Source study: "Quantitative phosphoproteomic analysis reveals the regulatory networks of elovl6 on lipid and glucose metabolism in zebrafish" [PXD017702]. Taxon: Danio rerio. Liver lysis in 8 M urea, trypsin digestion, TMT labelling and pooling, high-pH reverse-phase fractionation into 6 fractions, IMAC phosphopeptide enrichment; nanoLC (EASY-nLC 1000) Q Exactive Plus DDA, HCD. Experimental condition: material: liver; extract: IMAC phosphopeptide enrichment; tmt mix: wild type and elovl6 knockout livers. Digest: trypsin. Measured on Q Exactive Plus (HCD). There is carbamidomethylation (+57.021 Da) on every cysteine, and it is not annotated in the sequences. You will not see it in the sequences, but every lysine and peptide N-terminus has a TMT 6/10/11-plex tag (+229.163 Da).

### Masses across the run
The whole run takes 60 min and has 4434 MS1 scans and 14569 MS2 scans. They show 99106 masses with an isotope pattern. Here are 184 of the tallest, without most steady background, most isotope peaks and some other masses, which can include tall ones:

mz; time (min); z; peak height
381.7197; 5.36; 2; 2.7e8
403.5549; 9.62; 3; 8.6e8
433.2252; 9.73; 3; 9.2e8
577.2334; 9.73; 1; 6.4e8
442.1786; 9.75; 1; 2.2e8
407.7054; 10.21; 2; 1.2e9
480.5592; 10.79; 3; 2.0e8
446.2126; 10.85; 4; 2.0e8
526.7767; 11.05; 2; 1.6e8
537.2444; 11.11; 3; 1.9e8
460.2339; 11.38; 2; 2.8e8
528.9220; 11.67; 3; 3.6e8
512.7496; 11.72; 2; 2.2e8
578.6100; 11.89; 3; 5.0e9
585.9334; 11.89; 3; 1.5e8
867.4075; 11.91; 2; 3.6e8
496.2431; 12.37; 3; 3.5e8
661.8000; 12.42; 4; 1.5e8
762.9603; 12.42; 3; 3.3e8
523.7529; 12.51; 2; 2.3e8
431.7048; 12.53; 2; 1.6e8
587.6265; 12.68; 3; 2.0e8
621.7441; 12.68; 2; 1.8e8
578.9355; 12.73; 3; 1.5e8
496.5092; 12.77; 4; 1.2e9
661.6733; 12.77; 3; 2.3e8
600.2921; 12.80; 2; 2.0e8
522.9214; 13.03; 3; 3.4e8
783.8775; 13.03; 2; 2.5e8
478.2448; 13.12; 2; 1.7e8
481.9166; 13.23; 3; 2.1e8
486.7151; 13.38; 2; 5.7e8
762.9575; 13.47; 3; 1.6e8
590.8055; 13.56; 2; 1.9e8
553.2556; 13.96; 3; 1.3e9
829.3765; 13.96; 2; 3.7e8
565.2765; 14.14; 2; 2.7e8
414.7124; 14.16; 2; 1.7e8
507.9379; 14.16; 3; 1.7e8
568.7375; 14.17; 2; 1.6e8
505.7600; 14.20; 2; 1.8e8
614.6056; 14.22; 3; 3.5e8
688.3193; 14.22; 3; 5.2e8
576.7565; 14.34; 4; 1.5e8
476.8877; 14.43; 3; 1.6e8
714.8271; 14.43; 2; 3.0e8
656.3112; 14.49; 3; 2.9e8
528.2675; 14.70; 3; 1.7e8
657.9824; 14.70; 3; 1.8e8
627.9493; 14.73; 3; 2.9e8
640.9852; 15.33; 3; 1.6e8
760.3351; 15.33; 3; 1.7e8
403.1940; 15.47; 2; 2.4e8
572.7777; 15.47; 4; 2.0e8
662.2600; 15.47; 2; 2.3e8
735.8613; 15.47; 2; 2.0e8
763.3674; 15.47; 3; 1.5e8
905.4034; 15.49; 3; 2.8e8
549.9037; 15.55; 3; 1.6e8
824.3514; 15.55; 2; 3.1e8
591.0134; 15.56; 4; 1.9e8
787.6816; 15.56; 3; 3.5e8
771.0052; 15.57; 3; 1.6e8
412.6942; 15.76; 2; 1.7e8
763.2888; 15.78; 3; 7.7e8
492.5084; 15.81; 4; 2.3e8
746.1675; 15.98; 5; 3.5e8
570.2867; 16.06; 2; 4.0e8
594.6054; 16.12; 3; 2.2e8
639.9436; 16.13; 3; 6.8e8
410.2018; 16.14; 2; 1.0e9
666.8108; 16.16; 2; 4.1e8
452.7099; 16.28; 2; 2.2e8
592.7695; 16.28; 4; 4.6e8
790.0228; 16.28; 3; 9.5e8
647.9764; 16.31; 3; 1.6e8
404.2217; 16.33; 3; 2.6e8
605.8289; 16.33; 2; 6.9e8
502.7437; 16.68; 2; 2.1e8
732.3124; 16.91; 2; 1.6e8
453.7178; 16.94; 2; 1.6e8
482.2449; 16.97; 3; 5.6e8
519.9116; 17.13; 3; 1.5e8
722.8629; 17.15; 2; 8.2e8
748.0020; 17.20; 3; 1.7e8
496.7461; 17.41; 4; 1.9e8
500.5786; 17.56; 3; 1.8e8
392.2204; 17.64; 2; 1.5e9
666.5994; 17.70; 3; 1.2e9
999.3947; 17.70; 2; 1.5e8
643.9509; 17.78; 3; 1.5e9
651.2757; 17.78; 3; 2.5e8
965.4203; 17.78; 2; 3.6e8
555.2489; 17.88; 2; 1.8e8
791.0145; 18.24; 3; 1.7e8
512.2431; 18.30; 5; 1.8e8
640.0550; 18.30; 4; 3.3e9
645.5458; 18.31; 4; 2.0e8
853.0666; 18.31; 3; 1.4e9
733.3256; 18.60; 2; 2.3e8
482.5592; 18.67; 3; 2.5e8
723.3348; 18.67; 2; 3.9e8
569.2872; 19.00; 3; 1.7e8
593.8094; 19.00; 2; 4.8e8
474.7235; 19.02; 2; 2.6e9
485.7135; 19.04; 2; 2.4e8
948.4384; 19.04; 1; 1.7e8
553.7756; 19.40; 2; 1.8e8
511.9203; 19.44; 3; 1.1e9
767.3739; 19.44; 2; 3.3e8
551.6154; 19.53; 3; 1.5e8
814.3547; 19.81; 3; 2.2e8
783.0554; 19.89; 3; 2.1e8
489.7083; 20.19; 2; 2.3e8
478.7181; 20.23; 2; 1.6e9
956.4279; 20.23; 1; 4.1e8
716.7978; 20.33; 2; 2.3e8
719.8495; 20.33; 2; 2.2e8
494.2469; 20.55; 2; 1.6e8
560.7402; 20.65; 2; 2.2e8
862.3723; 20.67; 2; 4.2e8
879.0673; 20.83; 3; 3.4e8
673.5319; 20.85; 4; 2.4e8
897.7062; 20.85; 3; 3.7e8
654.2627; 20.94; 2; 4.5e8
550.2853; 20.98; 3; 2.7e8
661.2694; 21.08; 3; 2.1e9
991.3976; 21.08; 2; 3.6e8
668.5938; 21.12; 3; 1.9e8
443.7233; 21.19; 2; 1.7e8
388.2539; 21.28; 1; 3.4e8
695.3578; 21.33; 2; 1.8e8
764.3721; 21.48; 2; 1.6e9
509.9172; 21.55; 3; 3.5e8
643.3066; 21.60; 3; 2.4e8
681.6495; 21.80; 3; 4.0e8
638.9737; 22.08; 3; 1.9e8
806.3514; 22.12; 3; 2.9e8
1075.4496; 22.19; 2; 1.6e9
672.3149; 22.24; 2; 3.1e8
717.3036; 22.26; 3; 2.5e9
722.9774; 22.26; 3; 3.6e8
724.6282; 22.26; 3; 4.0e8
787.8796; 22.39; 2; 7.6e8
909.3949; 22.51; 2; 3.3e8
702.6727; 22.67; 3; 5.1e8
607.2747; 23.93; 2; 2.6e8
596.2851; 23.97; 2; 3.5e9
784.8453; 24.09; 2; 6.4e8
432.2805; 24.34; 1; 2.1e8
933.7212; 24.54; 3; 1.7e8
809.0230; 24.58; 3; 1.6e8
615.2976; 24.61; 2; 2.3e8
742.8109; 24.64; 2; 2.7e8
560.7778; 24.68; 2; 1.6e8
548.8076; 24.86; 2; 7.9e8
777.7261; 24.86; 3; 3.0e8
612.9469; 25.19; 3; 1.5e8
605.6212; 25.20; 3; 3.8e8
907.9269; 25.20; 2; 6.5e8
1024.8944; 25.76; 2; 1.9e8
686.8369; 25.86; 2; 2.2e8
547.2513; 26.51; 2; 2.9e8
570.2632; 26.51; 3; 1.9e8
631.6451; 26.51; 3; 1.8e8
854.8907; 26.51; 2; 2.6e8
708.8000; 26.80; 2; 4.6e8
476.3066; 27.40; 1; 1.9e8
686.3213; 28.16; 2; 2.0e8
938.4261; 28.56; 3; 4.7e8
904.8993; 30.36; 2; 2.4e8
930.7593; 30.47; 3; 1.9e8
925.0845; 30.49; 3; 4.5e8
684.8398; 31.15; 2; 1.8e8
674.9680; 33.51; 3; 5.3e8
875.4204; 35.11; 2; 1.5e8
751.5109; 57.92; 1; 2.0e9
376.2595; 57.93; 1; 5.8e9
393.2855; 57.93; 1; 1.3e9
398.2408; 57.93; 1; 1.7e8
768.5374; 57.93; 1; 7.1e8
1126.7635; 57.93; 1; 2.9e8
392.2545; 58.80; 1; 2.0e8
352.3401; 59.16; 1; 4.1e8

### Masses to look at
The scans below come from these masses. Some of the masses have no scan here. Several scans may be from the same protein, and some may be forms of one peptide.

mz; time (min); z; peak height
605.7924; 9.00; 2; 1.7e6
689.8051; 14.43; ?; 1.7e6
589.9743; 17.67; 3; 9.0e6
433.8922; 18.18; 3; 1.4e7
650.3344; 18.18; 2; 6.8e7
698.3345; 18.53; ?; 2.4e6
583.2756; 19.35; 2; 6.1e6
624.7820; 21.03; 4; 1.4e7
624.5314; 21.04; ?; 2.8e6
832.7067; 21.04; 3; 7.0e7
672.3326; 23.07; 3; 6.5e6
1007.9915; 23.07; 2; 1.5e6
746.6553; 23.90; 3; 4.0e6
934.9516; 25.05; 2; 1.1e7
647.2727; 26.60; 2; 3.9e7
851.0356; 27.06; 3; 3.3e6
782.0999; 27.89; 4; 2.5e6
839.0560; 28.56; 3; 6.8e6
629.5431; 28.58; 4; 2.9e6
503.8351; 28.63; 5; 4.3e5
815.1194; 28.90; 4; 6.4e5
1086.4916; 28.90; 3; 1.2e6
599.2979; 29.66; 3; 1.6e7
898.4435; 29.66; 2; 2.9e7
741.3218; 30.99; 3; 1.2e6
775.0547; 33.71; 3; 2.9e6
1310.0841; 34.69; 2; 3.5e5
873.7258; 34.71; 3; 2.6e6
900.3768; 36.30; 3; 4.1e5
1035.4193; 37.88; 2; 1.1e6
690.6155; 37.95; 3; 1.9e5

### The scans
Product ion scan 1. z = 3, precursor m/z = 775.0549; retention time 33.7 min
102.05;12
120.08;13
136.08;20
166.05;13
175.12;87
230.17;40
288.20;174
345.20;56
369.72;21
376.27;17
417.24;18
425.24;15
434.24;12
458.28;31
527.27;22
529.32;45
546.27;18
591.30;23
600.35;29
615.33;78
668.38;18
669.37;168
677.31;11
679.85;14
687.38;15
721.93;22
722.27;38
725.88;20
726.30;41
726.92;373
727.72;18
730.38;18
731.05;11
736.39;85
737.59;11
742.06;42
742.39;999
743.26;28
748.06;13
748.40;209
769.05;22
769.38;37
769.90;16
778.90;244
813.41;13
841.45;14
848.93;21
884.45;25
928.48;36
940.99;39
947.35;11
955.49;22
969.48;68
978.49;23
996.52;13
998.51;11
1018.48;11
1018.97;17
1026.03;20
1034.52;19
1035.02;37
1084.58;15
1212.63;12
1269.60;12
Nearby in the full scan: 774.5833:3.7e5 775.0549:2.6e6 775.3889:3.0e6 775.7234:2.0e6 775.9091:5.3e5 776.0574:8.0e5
Putative peptide: DLAAS(+79.97)PTEGAGVSGVREELR
Certainty: 95%
From: Activating signal cointegrator 1 complex subunit 2 (ascc2, Q7SYC1)
Fragment matches:
mz,ion
102.05,Imm-E
175.12,y_1
230.17,whole tag
288.20,y_2
345.20,b_1
417.24,y_3
458.28,b_2
529.32,b_3
600.35,b_4
615.33,y_12^2
669.37,b_5-H3PO4
679.85,y_13^2
730.38,y_14^2
742.39,parent-H3PO4^3
769.05,parent-H2O^3
769.38,parent-NH3^3
769.90,y_15-H2O^2
778.90,y_15^2
813.41,y_16-H3PO4^2
841.45,y_7-NH3
848.93,y_17-H3PO4^2
884.45,y_18-H3PO4^2
928.48,y_8-NH3
940.99,y_19-H3PO4^2
969.48,b_18-H3PO4^2
996.52,b_8-H3PO4
1018.48,b_18^2
1018.97,b_18^2 isotope
1026.03,b_19-H3PO4^2
1084.58,y_10-NH3
1212.63,y_12-NH3

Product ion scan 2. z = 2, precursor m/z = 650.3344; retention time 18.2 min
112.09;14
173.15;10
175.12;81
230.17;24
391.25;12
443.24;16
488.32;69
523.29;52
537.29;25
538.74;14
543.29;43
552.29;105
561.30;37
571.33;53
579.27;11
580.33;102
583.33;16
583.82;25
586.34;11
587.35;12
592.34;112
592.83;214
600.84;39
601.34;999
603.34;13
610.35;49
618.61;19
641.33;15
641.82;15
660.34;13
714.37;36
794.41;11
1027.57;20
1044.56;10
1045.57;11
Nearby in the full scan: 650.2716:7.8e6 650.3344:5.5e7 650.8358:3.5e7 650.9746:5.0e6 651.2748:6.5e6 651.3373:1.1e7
Putative peptide: S(+79.97)GSRDSLIR
Certainty: 60%
Other candidates: SGS(+79.97)RDSLIR, probability 40%
These differ only in where the modification sits.
From: Golgin subfamily A member 4 isoform X1 (golga4, A0A8M2B3Z8)
Fragment matches, assuming the first:
mz,ion
112.09,Imm-R-NH3
175.12,y_1
230.17,whole tag
443.24,b_3-H3PO4
488.32,y_4
601.34,parent-H3PO4^2
603.34,y_5
641.33,parent-H2O^2
641.82,parent-NH3^2
714.37,b_5-H3PO4
1027.57,b_8-H3PO4

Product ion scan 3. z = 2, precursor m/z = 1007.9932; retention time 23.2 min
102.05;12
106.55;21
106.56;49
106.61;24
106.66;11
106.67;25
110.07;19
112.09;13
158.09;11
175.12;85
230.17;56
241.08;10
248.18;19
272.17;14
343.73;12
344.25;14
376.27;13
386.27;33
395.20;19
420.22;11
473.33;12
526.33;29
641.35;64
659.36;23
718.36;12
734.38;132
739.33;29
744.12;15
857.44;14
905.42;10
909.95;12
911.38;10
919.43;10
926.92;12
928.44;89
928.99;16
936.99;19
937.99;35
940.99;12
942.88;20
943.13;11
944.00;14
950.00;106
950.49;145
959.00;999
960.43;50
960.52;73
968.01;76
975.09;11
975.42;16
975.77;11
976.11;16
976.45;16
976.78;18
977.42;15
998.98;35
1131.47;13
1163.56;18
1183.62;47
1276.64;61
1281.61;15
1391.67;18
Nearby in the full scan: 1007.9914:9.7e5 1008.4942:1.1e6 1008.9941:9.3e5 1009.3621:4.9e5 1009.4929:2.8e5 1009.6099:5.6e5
Putative peptide: RAS(+79.97)DLGGTVDTGSAGSVR
Certainty: 90%
From: Caskin-1 isoform X1 (caskin1, A0AB32TL61)
Fragment matches:
mz,ion
112.09,Imm-R-NH3
158.09,y_1-NH3
175.12,y_1
230.17,whole tag
386.27,b_1
526.33,b_3-H3PO4
641.35,b_4-H3PO4
734.38,y_8
739.33,b_4
959.00,parent-H3PO4^2
998.98,parent-H2O^2
1163.56,y_13
1183.62,b_10-H3PO4
1276.64,y_14
1281.61,b_10
1391.67,y_15

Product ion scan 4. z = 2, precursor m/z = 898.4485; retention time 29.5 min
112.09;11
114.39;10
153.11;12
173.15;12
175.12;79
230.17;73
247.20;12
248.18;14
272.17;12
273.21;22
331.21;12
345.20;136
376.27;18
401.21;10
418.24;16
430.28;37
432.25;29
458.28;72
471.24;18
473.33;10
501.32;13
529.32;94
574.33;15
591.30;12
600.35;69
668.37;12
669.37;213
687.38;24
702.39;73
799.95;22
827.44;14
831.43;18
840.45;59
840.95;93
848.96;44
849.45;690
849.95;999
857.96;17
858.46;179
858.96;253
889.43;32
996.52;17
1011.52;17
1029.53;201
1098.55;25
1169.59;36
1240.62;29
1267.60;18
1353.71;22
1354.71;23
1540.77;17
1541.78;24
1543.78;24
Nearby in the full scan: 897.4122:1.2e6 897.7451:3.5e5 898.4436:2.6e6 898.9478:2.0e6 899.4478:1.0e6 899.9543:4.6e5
Relative to scan 1, this peptide measures about 527.26 Da lighter. The peaks in common include that scan's b_1, b_2, b_3, b_4 and y_1.
Putative peptide: DLAAS(+79.97)PTEGAGVSGVR
Certainty: 90%
From: Activating signal cointegrator 1 complex subunit 2 (ascc2, Q7SYC1)
Fragment matches:
mz,ion
112.09,Imm-R-NH3
175.12,y_1
230.17,whole tag
331.21,y_3
345.20,b_1
401.21,y_4-NH3
418.24,y_4
430.28,a_2
458.28,b_2
501.32,a_3
529.32,b_3
574.33,y_6
600.35,b_4
669.37,b_5-H3PO4
702.39,y_8
831.43,y_9
849.45,parent-H3PO4^2
849.95,parent-H3PO4^2 isotope
889.43,parent-H2O^2
996.52,b_8-H3PO4
1011.52,y_11-H2O
1029.53,y_11
1098.55,y_12-H3PO4
1169.59,y_13-H3PO4
1240.62,y_14-H3PO4
1353.71,y_15-H3PO4
1354.71,y_15-H3PO4 isotope

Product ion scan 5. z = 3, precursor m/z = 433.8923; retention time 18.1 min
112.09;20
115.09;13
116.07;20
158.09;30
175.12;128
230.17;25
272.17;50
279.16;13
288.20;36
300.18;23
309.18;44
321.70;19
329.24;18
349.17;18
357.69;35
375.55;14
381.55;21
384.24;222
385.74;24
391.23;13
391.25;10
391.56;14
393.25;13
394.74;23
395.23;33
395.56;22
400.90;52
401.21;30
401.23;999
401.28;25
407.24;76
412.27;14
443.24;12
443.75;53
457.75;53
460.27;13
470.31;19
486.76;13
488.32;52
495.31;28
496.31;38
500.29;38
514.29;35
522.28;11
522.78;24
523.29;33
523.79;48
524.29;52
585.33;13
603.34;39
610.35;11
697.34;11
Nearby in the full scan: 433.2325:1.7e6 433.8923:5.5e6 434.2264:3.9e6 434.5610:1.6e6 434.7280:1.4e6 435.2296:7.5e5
Putative peptide: S(+79.97)GSRDSLIR
Certainty: 60%
Other candidates: SGS(+79.97)RDSLIR, probability 40%
These differ only in where the modification sits.
From: Golgin subfamily A member 4 isoform X1 (golga4, A0A8M2B3Z8)
Fragment matches, assuming the first:
mz,ion
112.09,Imm-R-NH3
158.09,y_1-NH3
175.12,y_1
230.17,whole tag
288.20,y_2
300.18,b_4-H3PO4^2
357.69,b_5-H3PO4^2
401.21,b_6-H3PO4^2
401.23,parent-H3PO4^3
401.28,y_3
443.24,b_3-H3PO4
457.75,b_7-H3PO4^2
470.31,y_4-H2O
488.32,y_4
514.29,b_8-H3PO4^2
585.33,y_5-H2O
603.34,y_5

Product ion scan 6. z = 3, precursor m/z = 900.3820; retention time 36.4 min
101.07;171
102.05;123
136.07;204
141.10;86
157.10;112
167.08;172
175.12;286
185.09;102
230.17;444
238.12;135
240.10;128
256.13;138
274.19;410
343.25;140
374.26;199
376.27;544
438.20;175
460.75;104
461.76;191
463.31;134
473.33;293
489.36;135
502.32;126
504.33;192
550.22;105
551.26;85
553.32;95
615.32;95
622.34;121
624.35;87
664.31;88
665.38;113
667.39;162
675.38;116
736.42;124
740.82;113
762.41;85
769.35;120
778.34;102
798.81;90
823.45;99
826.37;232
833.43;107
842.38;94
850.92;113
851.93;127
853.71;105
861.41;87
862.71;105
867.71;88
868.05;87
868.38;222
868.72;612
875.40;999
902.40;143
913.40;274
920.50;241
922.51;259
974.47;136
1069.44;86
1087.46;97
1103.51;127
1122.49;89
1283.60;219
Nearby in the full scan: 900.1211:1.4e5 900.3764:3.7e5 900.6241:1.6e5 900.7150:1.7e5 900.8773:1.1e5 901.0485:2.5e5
Putative peptide: SVNS(+79.97)FSSS(+79.97)PENAEVPSACADVR
Certainty: 30%
Other candidates: S(+79.97)VNSFSSS(+79.97)PENAEVPSACADVR, probability 25%; S(+79.97)VNSFSS(+79.97)SPENAEVPSACADVR, probability 10%; SVNS(+79.97)FSS(+79.97)SPENAEVPSACADVR, probability 10%
These differ only in where the modification sits.
From: APG16-like 1 (atg16l1, A0A8M1N5D3), if the peptide is right
Fragment matches, assuming the first:
mz,ion
102.05,Imm-E
175.12,y_1
230.17,whole tag
238.12,int(PSA-H2O)
256.13,int(PSA)
274.19,y_2
438.20,y_8^2
502.32,a_3
778.34,y_7
826.37,b_5-H2O
833.43,b_6-H3PO4
875.40,y_8
913.40,b_6-H2O
974.47,y_9
1087.46,b_8-H3PO4
1103.51,y_10

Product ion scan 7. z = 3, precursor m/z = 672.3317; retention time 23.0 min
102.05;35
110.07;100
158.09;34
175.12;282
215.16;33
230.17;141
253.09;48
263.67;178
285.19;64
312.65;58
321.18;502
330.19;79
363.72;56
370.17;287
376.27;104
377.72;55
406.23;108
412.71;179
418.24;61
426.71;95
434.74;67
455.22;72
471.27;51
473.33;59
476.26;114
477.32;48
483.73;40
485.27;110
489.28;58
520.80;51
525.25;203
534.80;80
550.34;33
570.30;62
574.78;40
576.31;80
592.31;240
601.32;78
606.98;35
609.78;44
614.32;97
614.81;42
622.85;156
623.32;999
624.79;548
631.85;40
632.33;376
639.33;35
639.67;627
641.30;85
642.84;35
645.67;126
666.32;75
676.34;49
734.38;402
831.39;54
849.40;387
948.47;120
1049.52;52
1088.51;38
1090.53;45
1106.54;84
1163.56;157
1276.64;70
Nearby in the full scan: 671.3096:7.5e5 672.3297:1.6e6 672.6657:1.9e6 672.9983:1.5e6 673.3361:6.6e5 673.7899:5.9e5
The same neutral mass as scan 3, in a different charge state and at about the same time. Recurring here: that scan's y_1, y_8, y_13 and y_14.
Putative peptide: RAS(+79.97)DLGGTVDTGSAGSVR
Certainty: 99%
From: Caskin-1 isoform X1 (caskin1, A0AB32TL61)
Fragment matches:
mz,ion
158.09,y_1-NH3
175.12,y_1
230.17,whole tag
263.67,b_3-H3PO4^2
312.65,b_3^2
321.18,b_4-H3PO4^2
370.17,b_4^2
377.72,b_5-H3PO4^2
406.23,b_6-H3PO4^2
418.24,y_4
426.71,b_5^2
434.74,b_7-H3PO4^2
455.22,b_6^2
483.73,b_7^2
485.27,b_8-H3PO4^2
489.28,y_5
525.25,b_8-H2O^2
534.80,b_9-H3PO4^2
574.78,b_9-H2O^2
576.31,y_6
592.31,b_10-H3PO4^2
639.67,parent-H3PO4^3
641.30,b_10^2
642.84,b_11-H3PO4^2
666.32,parent-H2O^3
734.38,y_8
831.39,y_9-H2O
849.40,y_9
948.47,y_10
1049.52,y_11
1106.54,y_12
1163.56,y_13
1276.64,y_14

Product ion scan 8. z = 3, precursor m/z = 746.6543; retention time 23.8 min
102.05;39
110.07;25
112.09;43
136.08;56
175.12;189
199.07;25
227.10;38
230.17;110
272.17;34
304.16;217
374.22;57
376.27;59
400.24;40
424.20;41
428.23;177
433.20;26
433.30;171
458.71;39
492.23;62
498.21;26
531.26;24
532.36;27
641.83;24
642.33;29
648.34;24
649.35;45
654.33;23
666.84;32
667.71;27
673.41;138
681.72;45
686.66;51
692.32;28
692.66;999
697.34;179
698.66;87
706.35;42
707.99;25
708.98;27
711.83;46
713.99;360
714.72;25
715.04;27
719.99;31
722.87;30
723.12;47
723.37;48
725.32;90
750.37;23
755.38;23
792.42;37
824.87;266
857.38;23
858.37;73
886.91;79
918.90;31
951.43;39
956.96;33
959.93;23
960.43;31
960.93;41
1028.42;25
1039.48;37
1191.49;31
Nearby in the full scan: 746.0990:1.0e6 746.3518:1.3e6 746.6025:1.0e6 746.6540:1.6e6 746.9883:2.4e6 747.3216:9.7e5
Putative peptide: M(+15.99)DPETLYES(+79.97)REEEER
Certainty: 95%
From: Glycoprotein integral membrane protein 1 (ginm1, Q5RII3)
Fragment matches:
mz,ion
102.05,Imm-E
112.09,Imm-R-NH3
136.08,Imm-Y
175.12,y_1
230.17,whole tag
304.16,y_2
424.20,y_6^2
428.23,b_2-CH4SO
433.20,y_3
458.71,y_7-H3PO4^2
492.23,b_2
654.33,b_4-CH4SO
711.83,y_11-H3PO4^2
713.99,parent-H3PO4^3
725.32,parent-CH4SO^3
755.38,b_5-CH4SO
824.87,y_13-H3PO4^2
918.90,b_13-H3PO4^2

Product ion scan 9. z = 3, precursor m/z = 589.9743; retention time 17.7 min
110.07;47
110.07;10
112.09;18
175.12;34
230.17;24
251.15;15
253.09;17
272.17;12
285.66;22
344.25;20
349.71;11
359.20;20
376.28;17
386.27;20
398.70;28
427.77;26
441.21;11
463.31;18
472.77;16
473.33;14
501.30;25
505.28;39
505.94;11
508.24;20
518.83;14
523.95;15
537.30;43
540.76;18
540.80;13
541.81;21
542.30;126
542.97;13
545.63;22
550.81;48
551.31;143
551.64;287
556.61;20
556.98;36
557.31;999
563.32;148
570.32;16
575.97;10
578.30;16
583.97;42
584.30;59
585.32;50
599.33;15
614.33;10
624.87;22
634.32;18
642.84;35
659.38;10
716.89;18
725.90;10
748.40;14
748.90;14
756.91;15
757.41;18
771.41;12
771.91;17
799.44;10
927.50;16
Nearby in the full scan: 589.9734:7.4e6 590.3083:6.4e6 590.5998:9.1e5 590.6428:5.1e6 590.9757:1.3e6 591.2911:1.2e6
Putative peptide: RDS(+79.97)GVGASLTRPSR
Certainty: 99%
From: StAR-related lipid transfer (START) domain-containing 8 (stard8, B0S5B4)
Fragment matches:
mz,ion
112.09,Imm-R-NH3
175.12,y_1
230.17,whole tag
251.15,b_2^2
285.66,b_3-H3PO4^2
359.20,y_3
386.27,b_1
441.21,b_6^2
472.77,y_9^2
501.30,b_2
541.81,y_11-H2O^2
542.30,y_11-NH3^2
550.81,y_11^2
557.31,parent-H3PO4^3
570.32,b_3-H3PO4
583.97,parent-H2O^3
584.30,parent-NH3^3
585.32,y_12-H3PO4^2
599.33,y_5-NH3
642.84,y_13-H3PO4^2
748.40,b_13-H3PO4^2
748.90,b_13-H3PO4^2 isotope
799.44,y_7-NH3
927.50,y_9-NH3

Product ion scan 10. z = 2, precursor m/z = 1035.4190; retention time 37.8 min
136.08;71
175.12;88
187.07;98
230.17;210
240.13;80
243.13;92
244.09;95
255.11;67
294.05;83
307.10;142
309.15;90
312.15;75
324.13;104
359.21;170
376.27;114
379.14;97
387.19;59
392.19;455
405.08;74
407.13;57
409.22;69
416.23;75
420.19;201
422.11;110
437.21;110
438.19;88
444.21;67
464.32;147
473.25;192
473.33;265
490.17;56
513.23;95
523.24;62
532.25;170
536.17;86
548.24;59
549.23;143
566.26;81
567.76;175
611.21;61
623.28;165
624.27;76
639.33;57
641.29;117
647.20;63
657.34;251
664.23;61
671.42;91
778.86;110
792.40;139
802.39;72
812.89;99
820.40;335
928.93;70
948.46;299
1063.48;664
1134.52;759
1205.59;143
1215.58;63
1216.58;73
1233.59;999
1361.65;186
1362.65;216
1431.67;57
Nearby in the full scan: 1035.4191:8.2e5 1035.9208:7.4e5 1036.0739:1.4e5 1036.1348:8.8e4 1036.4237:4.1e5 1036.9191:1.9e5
Putative peptide: EGGPSYQDAVQS(+79.97)GS(+79.97)LEG
Certainty: 99%
From: T-complex protein 1 subunit alpha (tcp1, Q9W792)
Fragment matches:
mz,ion
136.08,Imm-Y
187.07,y_2-H2O
230.17,whole tag
243.13,int(LE)
244.09,int(QD)
359.21,b_1
387.19,y_4-H3PO4
416.23,b_2
444.21,y_5-H3PO4
473.25,b_3
611.21,y_6-H3PO4
639.33,b_5-H2O
657.34,b_5
792.40,a_6
802.39,b_6-H2O
820.40,b_6
948.46,b_7
1063.48,b_8
1134.52,b_9
1205.59,a_10
1215.58,b_10-H2O
1216.58,b_10-H2O isotope
1233.59,b_10
1361.65,b_11
1362.65,b_11 isotope

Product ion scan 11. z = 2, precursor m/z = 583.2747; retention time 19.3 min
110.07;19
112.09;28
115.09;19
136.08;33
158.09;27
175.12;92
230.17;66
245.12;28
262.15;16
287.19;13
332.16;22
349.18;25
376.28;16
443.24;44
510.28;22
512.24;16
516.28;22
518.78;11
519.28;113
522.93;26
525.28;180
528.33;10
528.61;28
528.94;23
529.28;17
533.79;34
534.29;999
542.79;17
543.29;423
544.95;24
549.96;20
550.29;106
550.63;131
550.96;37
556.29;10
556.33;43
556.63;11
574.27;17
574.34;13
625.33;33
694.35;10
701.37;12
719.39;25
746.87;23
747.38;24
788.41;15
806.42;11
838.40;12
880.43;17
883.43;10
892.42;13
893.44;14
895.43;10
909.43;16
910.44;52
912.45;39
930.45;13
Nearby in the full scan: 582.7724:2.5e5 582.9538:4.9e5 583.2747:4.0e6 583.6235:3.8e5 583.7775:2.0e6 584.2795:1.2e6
Putative peptide: GSS(+79.97)LYSSR
Certainty: 75%
Other candidates: GS(+79.97)SLYSSR, probability 20%
These differ only in where the modification sits.
From: Oxysterol-binding protein (osbpl11, A0A8N7UVT3)
Fragment matches, assuming the first:
mz,ion
112.09,Imm-R-NH3
136.08,Imm-Y
158.09,y_1-NH3
175.12,y_1
230.17,whole tag
245.12,y_2-NH3
262.15,y_2
287.19,b_1
332.16,y_3-NH3
349.18,y_3
443.24,b_3-H3PO4
512.24,y_4
534.29,parent-H3PO4^2
556.33,b_4-H3PO4
574.27,parent-H2O^2
625.33,y_5
694.35,y_6-H3PO4
719.39,b_5-H3PO4
806.42,b_6-H3PO4
893.44,b_7-H3PO4

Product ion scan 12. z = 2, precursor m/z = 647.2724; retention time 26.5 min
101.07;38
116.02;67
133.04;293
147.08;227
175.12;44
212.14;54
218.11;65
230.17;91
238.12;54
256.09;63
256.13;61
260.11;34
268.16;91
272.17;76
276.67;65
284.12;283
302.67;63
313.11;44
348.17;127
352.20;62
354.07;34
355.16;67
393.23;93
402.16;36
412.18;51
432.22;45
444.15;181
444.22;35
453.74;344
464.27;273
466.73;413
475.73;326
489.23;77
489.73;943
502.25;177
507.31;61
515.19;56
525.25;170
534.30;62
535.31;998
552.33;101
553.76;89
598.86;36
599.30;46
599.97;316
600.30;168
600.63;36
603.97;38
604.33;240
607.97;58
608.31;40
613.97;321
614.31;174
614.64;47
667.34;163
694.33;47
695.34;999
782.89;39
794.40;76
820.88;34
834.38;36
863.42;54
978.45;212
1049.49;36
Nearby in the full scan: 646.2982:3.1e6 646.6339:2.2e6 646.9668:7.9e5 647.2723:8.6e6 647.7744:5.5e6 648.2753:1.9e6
Putative peptide: YAACVS(+79.97)DAGA
Certainty: 99%
From: Ribosome biogenesis protein wdr12 (wdr12, Q6NX08)
Fragment matches:
mz,ion
133.04,Imm-C(cam)
147.08,y_2
218.11,y_3
230.17,whole tag
354.07,int(S(+79.97)DA)
393.23,b_1
402.16,y_5-H3PO4
464.27,b_2
507.31,a_3
535.31,b_3
667.34,a_4
695.34,b_4
794.40,b_5
863.42,b_6-H3PO4
978.45,b_7-H3PO4
1049.49,b_8-H3PO4

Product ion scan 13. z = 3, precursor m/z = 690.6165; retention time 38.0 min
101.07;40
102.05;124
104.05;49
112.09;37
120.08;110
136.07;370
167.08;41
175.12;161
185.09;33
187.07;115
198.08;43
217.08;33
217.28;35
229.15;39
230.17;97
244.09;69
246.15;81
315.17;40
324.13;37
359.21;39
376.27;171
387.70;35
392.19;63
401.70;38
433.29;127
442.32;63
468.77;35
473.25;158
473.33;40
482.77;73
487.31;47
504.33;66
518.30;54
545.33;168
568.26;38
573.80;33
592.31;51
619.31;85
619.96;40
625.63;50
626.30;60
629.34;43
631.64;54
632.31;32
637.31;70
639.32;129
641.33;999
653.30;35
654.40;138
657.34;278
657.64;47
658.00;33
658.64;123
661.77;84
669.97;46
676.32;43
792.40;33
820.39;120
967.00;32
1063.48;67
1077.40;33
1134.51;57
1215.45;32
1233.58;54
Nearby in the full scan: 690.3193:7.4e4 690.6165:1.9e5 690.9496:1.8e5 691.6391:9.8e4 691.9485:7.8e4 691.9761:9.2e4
The same neutral mass as scan 10, in a different charge state and at about the same time. The peaks in common include scan 10's b_1, b_3, b_5, b_6, b_8, b_9 and b_10.
Putative peptide: EGGPSYQDAVQS(+79.97)GS(+79.97)LEG
Certainty: 90%
From: T-complex protein 1 subunit alpha (tcp1, Q9W792)
Fragment matches:
mz,ion
101.07,Imm-Q
102.05,Imm-E
136.07,Imm-Y
187.07,y_2-H2O
230.17,whole tag
359.21,b_1
473.25,b_3
629.34,a_5
639.32,b_5-H2O
657.34,b_5
792.40,a_6
820.39,b_6
1063.48,b_8
1134.51,b_9
1233.58,b_10

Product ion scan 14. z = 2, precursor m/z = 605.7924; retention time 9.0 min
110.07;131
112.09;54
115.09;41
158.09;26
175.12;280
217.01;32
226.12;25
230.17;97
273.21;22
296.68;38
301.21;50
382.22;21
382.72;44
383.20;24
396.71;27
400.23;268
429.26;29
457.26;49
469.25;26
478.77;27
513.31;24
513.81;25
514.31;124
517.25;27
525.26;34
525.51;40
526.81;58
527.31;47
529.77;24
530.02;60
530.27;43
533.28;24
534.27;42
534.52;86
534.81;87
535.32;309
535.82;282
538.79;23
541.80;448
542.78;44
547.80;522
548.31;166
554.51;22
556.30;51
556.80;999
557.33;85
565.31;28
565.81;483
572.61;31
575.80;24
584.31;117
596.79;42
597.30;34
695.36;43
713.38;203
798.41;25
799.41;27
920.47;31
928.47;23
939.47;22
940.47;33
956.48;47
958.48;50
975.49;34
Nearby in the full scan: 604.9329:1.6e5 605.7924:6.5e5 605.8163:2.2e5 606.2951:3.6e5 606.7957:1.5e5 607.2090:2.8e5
Putative peptide: AQQSS(+79.97)PQR
Certainty: 70%
From: Golgin subfamily A member 4 isoform X1 (golga4, A0A8M2B3Z8), if the peptide is right
Fragment matches:
mz,ion
112.09,Imm-R-NH3
158.09,y_1-NH3
175.12,y_1
230.17,whole tag
273.21,a_1
301.21,b_1
382.22,y_3-H2O
383.20,y_3-NH3
400.23,y_3
429.26,b_2
469.25,y_4-H3PO4
556.80,parent-H3PO4^2
557.33,b_3
596.79,parent-H2O^2
713.38,b_5-H3PO4

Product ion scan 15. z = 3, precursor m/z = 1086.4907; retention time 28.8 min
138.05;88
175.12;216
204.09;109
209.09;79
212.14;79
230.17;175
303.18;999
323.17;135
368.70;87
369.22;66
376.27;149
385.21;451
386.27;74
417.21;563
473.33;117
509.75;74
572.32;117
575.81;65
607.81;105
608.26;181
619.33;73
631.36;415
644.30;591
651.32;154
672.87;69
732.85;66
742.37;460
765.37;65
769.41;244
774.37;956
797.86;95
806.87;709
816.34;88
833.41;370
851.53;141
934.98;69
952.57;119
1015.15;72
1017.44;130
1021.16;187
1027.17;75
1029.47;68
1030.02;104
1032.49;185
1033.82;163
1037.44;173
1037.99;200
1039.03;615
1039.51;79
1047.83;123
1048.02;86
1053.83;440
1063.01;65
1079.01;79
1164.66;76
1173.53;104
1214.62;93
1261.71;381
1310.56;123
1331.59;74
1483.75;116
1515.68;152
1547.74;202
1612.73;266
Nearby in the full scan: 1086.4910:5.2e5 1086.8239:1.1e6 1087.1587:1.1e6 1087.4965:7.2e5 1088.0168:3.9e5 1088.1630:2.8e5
Putative peptide: RGQM(+15.99)N(+0.98)GAGPVS(+79.97)YTPPSGTGVCNVPEDQR
Certainty: 90%
From: Poly(A)-specific ribonuclease PARN (parn, Q7ZU92)
Fragment matches:
mz,ion
175.12,y_1
230.17,whole tag
303.18,y_2
386.27,b_1
417.21,b_5^2
509.75,b_8^2
607.81,b_10^2
644.30,y_5
769.41,b_5-CH4SO
774.37,b_13-H3PO4^2
797.86,y_15-H2O^2
806.87,y_15^2
833.41,b_5
1017.44,y_8
1053.83,parent-H3PO4^3
1173.53,y_10
1214.62,b_10
1331.59,y_12
1515.68,y_14
1547.74,b_13-H3PO4
1612.73,y_15

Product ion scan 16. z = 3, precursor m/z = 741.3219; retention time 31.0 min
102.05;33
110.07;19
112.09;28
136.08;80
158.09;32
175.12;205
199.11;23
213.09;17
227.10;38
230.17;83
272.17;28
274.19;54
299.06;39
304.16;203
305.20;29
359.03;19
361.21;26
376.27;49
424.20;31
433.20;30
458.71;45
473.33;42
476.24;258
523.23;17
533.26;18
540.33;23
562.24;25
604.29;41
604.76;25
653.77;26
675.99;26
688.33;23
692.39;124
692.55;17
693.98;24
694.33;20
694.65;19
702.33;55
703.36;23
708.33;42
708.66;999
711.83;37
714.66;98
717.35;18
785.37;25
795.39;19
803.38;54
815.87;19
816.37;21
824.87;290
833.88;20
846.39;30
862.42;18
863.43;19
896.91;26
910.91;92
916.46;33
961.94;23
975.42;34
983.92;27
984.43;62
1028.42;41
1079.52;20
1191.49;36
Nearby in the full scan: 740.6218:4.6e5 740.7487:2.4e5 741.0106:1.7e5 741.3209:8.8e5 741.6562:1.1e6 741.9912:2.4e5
Against scan 8, the neutral mass is about 16.00 Da lighter. Shared peaks include scan 8's y_1, y_2, y_3 and y_6^2. Moved by the same mass: that scan's b_2 to 476.24.
Putative peptide: MDPETLYES(+79.97)REEEER
Certainty: 99%
From: Glycoprotein integral membrane protein 1 (ginm1, Q5RII3)
Fragment matches:
mz,ion
102.05,Imm-E
112.09,Imm-R-NH3
136.08,Imm-Y
158.09,y_1-NH3
175.12,y_1
199.11,int(PE-CO)
213.09,int(DP)
227.10,int(PE)
230.17,whole tag
304.16,y_2
361.21,b_1
424.20,y_6^2
433.20,y_3
458.71,y_7-H3PO4^2
476.24,b_2
523.23,y_8-H3PO4^2
562.24,y_4
604.29,int(PETLY)
604.76,y_9-H3PO4^2
702.33,b_4
708.66,parent-H3PO4^3
711.83,y_11-H3PO4^2
717.35,b_10-H3PO4^2
785.37,b_5-H2O
803.38,b_5
824.87,y_13-H3PO4^2
846.39,b_12-H3PO4^2
910.91,b_13-H3PO4^2
916.46,b_6
975.42,b_14-H3PO4^2
1079.52,b_7

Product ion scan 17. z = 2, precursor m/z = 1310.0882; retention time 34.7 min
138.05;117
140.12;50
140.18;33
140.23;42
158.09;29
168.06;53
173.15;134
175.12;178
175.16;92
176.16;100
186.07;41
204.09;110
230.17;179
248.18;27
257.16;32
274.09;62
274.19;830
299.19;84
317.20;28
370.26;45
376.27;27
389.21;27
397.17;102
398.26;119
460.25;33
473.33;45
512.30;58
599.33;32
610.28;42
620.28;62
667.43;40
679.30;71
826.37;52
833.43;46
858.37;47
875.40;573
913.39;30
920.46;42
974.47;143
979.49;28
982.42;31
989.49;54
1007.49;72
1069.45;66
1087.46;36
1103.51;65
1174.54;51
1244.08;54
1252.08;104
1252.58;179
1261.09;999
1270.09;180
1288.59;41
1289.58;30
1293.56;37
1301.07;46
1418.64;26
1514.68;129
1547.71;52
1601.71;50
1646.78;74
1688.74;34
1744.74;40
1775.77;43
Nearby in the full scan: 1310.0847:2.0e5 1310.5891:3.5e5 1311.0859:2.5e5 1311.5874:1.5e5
Putative peptide: S(+79.97)VNSFSSSPENAEVPSACADVR
Certainty: 99%
From: APG16-like 1 (atg16l1, A0A8M1N5D3)
Fragment matches:
mz,ion
158.09,y_1-NH3
175.12,y_1
230.17,whole tag
257.16,y_2-NH3
274.19,y_2
389.21,y_3
397.17,b_1
398.26,b_2-H3PO4
460.25,y_4
512.30,b_3-H3PO4
599.33,b_4-H3PO4
610.28,b_3
620.28,y_5
679.30,b_4-H2O
826.37,b_5-H2O
833.43,b_6-H3PO4
858.37,y_8-NH3
875.40,y_8
913.39,b_6-H2O
920.46,b_7-H3PO4
974.47,y_9
1007.49,b_8-H3PO4
1087.46,b_8-H2O
1103.51,y_10
1174.54,y_11
1261.09,parent-H3PO4^2
1288.59,y_12
1301.07,parent-H2O^2
1514.68,y_14
1547.71,b_13-H3PO4
1601.71,y_15
1646.78,b_14-H3PO4
1688.74,y_16
1744.74,b_14
1775.77,y_17

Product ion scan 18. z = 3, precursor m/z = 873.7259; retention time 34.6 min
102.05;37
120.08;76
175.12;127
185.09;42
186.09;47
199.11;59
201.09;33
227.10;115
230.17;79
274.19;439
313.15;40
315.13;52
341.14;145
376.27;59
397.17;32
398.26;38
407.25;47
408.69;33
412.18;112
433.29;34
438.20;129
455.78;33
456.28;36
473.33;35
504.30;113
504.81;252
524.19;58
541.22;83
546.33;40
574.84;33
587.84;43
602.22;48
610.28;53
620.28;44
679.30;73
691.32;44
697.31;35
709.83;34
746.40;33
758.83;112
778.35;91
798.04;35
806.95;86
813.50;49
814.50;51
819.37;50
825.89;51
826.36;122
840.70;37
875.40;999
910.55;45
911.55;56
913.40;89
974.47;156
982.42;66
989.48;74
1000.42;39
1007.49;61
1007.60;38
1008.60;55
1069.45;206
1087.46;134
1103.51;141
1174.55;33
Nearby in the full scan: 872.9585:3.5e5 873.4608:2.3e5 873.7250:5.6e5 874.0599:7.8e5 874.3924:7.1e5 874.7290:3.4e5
The same neutral mass as scan 17, at another charge and at about the same time. Shared peaks include that scan's b_3, y_1, y_2, y_5, y_8, y_9, y_10 and y_11.
Putative peptide: S(+79.97)VNSFSSSPENAEVPSACADVR
Certainty: 99%
From: APG16-like 1 (atg16l1, A0A8M1N5D3)
Fragment matches:
mz,ion
102.05,Imm-E
120.08,Imm-F
175.12,y_1
185.09,int(SP)
186.09,int(NA)
199.11,int(PE-CO)
201.09,int(AE)
227.10,int(PE)
230.17,whole tag
274.19,y_2
315.13,int(ENA)
341.14,int(PEN)
397.17,b_1
398.26,b_2-H3PO4
412.18,int(PENA)
438.20,y_8^2
541.22,int(PENAE)
602.22,int(PSACAD)
610.28,b_3
620.28,y_5
679.30,b_4-H2O
691.32,y_6
697.31,b_4
746.40,b_5-H3PO4
778.35,y_7
826.36,b_5-H2O
875.40,y_8
913.40,b_6-H2O
974.47,y_9
1000.42,b_7-H2O
1007.49,b_8-H3PO4
1087.46,b_8-H2O
1103.51,y_10
1174.55,y_11

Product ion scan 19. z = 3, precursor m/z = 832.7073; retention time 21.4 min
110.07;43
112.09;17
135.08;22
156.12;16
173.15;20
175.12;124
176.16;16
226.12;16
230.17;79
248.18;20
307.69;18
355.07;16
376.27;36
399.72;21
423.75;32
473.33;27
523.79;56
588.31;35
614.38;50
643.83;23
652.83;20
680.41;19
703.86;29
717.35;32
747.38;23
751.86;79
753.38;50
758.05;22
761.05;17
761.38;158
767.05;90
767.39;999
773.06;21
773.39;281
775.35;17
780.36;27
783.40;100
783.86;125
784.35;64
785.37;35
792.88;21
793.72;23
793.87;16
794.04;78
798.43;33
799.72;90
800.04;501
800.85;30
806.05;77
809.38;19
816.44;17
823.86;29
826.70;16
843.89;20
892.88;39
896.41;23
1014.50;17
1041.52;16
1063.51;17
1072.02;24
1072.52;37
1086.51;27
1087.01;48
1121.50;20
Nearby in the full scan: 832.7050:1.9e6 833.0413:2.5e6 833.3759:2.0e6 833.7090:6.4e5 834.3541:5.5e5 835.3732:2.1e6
Putative peptide: LRDS(+79.97)DS(+79.97)EEEAENAKER
Certainty: 99%
From: Splicing factor YJU2 (yju2, A8WHR3)
Fragment matches:
mz,ion
112.09,Imm-R-NH3
175.12,y_1
230.17,whole tag
307.69,b_3^2
399.72,b_5-H3PO4^2
423.75,y_5^2
523.79,y_7^2
588.31,y_8^2
614.38,b_3
643.83,y_9-H2O^2
652.83,y_9^2
717.35,y_10^2
751.86,y_11-H3PO4^2
798.43,b_5-H3PO4
800.04,parent-H3PO4^3
800.85,y_11^2
809.38,y_12-H3PO4^2
826.70,parent-H2O^3
892.88,y_13-H3PO4^2
896.41,b_5

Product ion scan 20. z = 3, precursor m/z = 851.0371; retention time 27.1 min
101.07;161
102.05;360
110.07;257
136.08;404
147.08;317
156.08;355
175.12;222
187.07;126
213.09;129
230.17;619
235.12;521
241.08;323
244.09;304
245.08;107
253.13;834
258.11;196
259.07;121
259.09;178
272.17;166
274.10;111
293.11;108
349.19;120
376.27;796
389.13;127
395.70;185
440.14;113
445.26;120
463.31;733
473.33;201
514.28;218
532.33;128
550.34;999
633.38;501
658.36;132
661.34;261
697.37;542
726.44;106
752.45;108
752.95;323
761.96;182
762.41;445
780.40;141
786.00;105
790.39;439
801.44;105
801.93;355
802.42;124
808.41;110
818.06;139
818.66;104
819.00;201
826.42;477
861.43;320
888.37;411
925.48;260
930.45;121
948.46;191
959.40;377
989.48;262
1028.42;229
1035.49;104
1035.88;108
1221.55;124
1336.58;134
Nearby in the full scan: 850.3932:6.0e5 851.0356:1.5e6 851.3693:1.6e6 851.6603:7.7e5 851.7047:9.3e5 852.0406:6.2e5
Putative peptide: SQS(+79.97)FEASSGEDQYEM(+15.99)SSK
Certainty: 98%
From: La-related protein 7 (larp7, E7F7F2)
Fragment matches:
mz,ion
101.07,Imm-Q
102.05,Imm-E
136.08,Imm-Y
187.07,int(GE)
230.17,whole tag
244.09,int(DQ)
245.08,int(ED)
274.10,int(SGE)
293.11,int(YE)
349.19,y_4^2
376.27,y_1
389.13,int(SGED)
440.14,int(YEM(+15.99))
445.26,b_2
463.31,y_2
514.28,b_3-H3PO4
532.33,y_3-H2O
550.34,y_3
633.38,y_4-CH4SO
661.34,b_4-H3PO4
697.37,y_4
762.41,y_5-CH4SO
790.39,b_5-H3PO4
808.41,y_5-H2O
826.42,y_5
861.43,b_6-H3PO4
888.37,b_5
925.48,y_6-CH4SO
948.46,b_7-H3PO4
959.40,b_6
989.48,y_6
1028.42,b_7-H2O
1035.49,b_8-H3PO4
1221.55,b_10-H3PO4
1336.58,b_11-H3PO4

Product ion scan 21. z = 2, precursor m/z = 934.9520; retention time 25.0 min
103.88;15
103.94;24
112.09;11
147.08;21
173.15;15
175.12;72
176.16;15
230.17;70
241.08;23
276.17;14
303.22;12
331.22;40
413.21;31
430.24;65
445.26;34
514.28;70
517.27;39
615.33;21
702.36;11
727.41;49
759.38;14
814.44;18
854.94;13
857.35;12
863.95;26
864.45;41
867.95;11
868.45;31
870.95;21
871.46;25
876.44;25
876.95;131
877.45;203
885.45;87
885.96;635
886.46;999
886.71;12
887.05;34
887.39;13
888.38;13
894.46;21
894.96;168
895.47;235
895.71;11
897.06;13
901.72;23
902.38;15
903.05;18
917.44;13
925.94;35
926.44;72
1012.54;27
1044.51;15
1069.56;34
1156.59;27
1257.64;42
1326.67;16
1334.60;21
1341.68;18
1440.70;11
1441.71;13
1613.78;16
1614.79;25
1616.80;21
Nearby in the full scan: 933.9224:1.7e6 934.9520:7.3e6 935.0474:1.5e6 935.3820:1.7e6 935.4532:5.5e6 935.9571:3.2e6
Putative peptide: TNS(+79.97)TSGPTSPLSPSAR
Certainty: 99%
From: Drebrin-like protein A isoform X1 (si:dkey-40c11.2, F1QWF1)
Fragment matches:
mz,ion
112.09,Imm-R-NH3
175.12,y_1
230.17,whole tag
303.22,a_1
331.22,b_1
413.21,y_4-NH3
430.24,y_4
445.26,b_2
514.28,b_3-H3PO4
517.27,y_5
615.33,b_4-H3PO4
702.36,b_5-H3PO4
727.41,y_7
759.38,b_6-H3PO4
814.44,y_8
857.35,b_6
885.96,parent-H3PO4^2
886.46,parent-H3PO4^2 isotope
925.94,parent-H2O^2
926.44,parent-NH3^2
1012.54,y_10
1044.51,b_9-H3PO4
1069.56,y_11
1156.59,y_12
1257.64,y_13
1326.67,y_14-H3PO4
1334.60,b_11-H2O
1341.68,b_12-H3PO4
1440.70,y_15-H3PO4
1441.71,y_15-H3PO4 isotope

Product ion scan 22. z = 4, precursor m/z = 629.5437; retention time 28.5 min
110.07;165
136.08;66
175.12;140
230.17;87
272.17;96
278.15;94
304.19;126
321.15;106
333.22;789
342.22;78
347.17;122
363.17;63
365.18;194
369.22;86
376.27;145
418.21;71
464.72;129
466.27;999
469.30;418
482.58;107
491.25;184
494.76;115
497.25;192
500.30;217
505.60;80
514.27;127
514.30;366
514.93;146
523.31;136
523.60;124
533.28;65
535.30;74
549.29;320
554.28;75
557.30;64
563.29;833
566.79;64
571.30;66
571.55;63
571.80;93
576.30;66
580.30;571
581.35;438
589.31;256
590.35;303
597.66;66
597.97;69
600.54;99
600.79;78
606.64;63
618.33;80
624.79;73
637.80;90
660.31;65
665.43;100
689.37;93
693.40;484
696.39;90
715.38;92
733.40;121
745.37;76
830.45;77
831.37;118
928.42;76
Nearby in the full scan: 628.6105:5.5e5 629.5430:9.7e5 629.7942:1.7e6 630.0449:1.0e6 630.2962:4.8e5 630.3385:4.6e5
Putative peptide: RIPS(+79.97)PQHPPTS(+79.97)PPTS(+79.97)PPPR
Certainty: 85%
Other candidates: RIPS(+79.97)PQHPPT(+79.97)SPPTS(+79.97)PPPR, probability 10%
These differ only in where the modification sits.
From: Drebrin-like protein A isoform X1 (si:dkey-40c11.2, F1QWF1)
Fragment matches, assuming the first:
mz,ion
110.07,Imm-H
175.12,y_1
230.17,whole tag
272.17,y_2
333.22,b_4-H3PO4^2
363.17,int(PQH)
369.22,y_3
464.72,y_8^2
466.27,y_4
494.76,b_6^2
514.30,b_7-H3PO4^2
535.30,y_5-H3PO4
554.28,b_7-H2O^2
563.29,b_7^2
665.43,b_4-H3PO4
733.40,y_7-H3PO4
745.37,b_11-H3PO4^2
830.45,y_8-H3PO4
831.37,y_7
928.42,y_8

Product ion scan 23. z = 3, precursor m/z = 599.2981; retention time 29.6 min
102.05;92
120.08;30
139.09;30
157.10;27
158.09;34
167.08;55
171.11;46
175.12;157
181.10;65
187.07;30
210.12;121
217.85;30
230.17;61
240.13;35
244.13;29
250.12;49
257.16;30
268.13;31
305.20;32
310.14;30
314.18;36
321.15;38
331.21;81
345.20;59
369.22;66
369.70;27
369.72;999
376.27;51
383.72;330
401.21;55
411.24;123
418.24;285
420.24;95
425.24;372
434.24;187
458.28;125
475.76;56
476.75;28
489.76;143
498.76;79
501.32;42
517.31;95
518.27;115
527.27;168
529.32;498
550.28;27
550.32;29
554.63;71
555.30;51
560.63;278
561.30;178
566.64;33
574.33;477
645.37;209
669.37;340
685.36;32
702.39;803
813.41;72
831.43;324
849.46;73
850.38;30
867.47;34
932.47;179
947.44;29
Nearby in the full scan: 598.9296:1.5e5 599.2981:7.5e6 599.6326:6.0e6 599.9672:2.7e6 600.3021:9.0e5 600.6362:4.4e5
Same neutral mass as scan 4, at another charge and at about the same time. Shared peaks include scan 4's b_2, b_3, y_1, y_3, y_4, y_6, y_8 and y_9.
Putative peptide: DLAAS(+79.97)PTEGAGVSGVR
Certainty: 99%
From: Activating signal cointegrator 1 complex subunit 2 (ascc2, Q7SYC1)
Fragment matches:
mz,ion
102.05,Imm-E
157.10,int(GV)
158.09,y_1-NH3
175.12,y_1
187.07,int(EG)
230.17,whole tag
244.13,int(GVS)
257.16,y_2-NH3
314.18,y_3-NH3
331.21,y_3
345.20,b_1
401.21,y_4-NH3
418.24,y_4
458.28,b_2
501.32,a_3
517.31,y_5
529.32,b_3
566.64,parent-H3PO4^3
574.33,y_6
645.37,y_7
669.37,b_5-H3PO4
685.36,y_8-NH3
702.39,y_8
813.41,y_9-H2O
831.43,y_9
867.47,b_7-H3PO4
932.47,y_10
947.44,b_7-H2O

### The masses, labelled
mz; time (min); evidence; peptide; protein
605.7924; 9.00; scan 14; AQQSS(+79.97)PQR (uncertain); golga4, if the peptide is right
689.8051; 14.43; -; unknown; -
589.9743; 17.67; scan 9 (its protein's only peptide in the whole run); RDS(+79.97)GVGASLTRPSR; stard8 (rests on one peptide)
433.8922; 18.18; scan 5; S(+79.97)GSRDSLIR (site uncertain); golga4
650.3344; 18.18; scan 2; S(+79.97)GSRDSLIR (site uncertain); golga4
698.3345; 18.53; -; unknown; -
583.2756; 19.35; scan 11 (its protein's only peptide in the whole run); GSS(+79.97)LYSSR (site uncertain); osbpl11 (rests on one peptide)
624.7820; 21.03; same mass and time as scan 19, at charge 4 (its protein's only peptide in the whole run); LRDS(+79.97)DS(+79.97)EEEAENAKER; yju2 (rests on one peptide)
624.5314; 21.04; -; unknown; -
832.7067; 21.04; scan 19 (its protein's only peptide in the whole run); LRDS(+79.97)DS(+79.97)EEEAENAKER; yju2 (rests on one peptide)
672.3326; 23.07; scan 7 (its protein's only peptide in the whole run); RAS(+79.97)DLGGTVDTGSAGSVR; caskin1 (rests on one peptide)
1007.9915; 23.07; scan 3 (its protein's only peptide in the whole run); RAS(+79.97)DLGGTVDTGSAGSVR; caskin1 (rests on one peptide)
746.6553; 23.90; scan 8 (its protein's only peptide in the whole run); M(+15.99)DPETLYES(+79.97)REEEER; ginm1 (rests on one peptide)
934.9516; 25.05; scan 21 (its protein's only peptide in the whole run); TNS(+79.97)TSGPTSPLSPSAR; si:dkey-40c11.2 (rests on one peptide)
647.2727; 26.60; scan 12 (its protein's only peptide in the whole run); YAACVS(+79.97)DAGA; wdr12 (rests on one peptide)
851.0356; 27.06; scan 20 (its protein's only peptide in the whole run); SQS(+79.97)FEASSGEDQYEM(+15.99)SSK; larp7 (rests on one peptide)
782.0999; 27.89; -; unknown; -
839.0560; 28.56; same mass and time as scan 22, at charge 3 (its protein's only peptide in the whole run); RIPS(+79.97)PQHPPTS(+79.97)PPTS(+79.97)PPPR (site uncertain); si:dkey-40c11.2 (rests on one peptide)
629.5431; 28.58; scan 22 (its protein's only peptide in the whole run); RIPS(+79.97)PQHPPTS(+79.97)PPTS(+79.97)PPPR (site uncertain); si:dkey-40c11.2 (rests on one peptide)
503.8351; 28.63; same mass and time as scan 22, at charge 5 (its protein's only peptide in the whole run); RIPS(+79.97)PQHPPTS(+79.97)PPTS(+79.97)PPPR (site uncertain); si:dkey-40c11.2 (rests on one peptide)
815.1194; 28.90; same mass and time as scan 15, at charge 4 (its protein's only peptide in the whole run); RGQM(+15.99)N(+0.98)GAGPVS(+79.97)YTPPSGTGVCNVPEDQR; parn (rests on one peptide)
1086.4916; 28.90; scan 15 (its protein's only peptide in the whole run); RGQM(+15.99)N(+0.98)GAGPVS(+79.97)YTPPSGTGVCNVPEDQR; parn (rests on one peptide)
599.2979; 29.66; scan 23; DLAAS(+79.97)PTEGAGVSGVR; ascc2
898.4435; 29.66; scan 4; DLAAS(+79.97)PTEGAGVSGVR; ascc2
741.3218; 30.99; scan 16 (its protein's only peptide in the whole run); MDPETLYES(+79.97)REEEER; ginm1 (rests on one peptide)
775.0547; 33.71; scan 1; DLAAS(+79.97)PTEGAGVSGVREELR; ascc2
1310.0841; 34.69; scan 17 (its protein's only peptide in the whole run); S(+79.97)VNSFSSSPENAEVPSACADVR; atg16l1 (rests on one peptide)
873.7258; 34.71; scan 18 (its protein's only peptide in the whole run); S(+79.97)VNSFSSSPENAEVPSACADVR; atg16l1 (rests on one peptide)
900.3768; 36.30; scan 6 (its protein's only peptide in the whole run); SVNS(+79.97)FSSS(+79.97)PENAEVPSACADVR (only a guess); atg16l1, if the peptide is right (rests on one peptide)
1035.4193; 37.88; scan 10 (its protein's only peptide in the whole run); EGGPSYQDAVQS(+79.97)GS(+79.97)LEG; tcp1 (rests on one peptide)
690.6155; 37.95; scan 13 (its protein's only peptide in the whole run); EGGPSYQDAVQS(+79.97)GS(+79.97)LEG; tcp1 (rests on one peptide)

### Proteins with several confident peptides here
- Scans 1, 4 and 23: 2 peptides of Activating signal cointegrator 1 complex subunit 2 (ascc2, Q7SYC1). These scans cover residues 434-453 of its 768 residues.
- Scans 21 and 22: 2 peptides of Drebrin-like protein A isoform X1 (si:dkey-40c11.2, F1QWF1). These scans cover residues 333-348 and 376-394 of its 745 residues.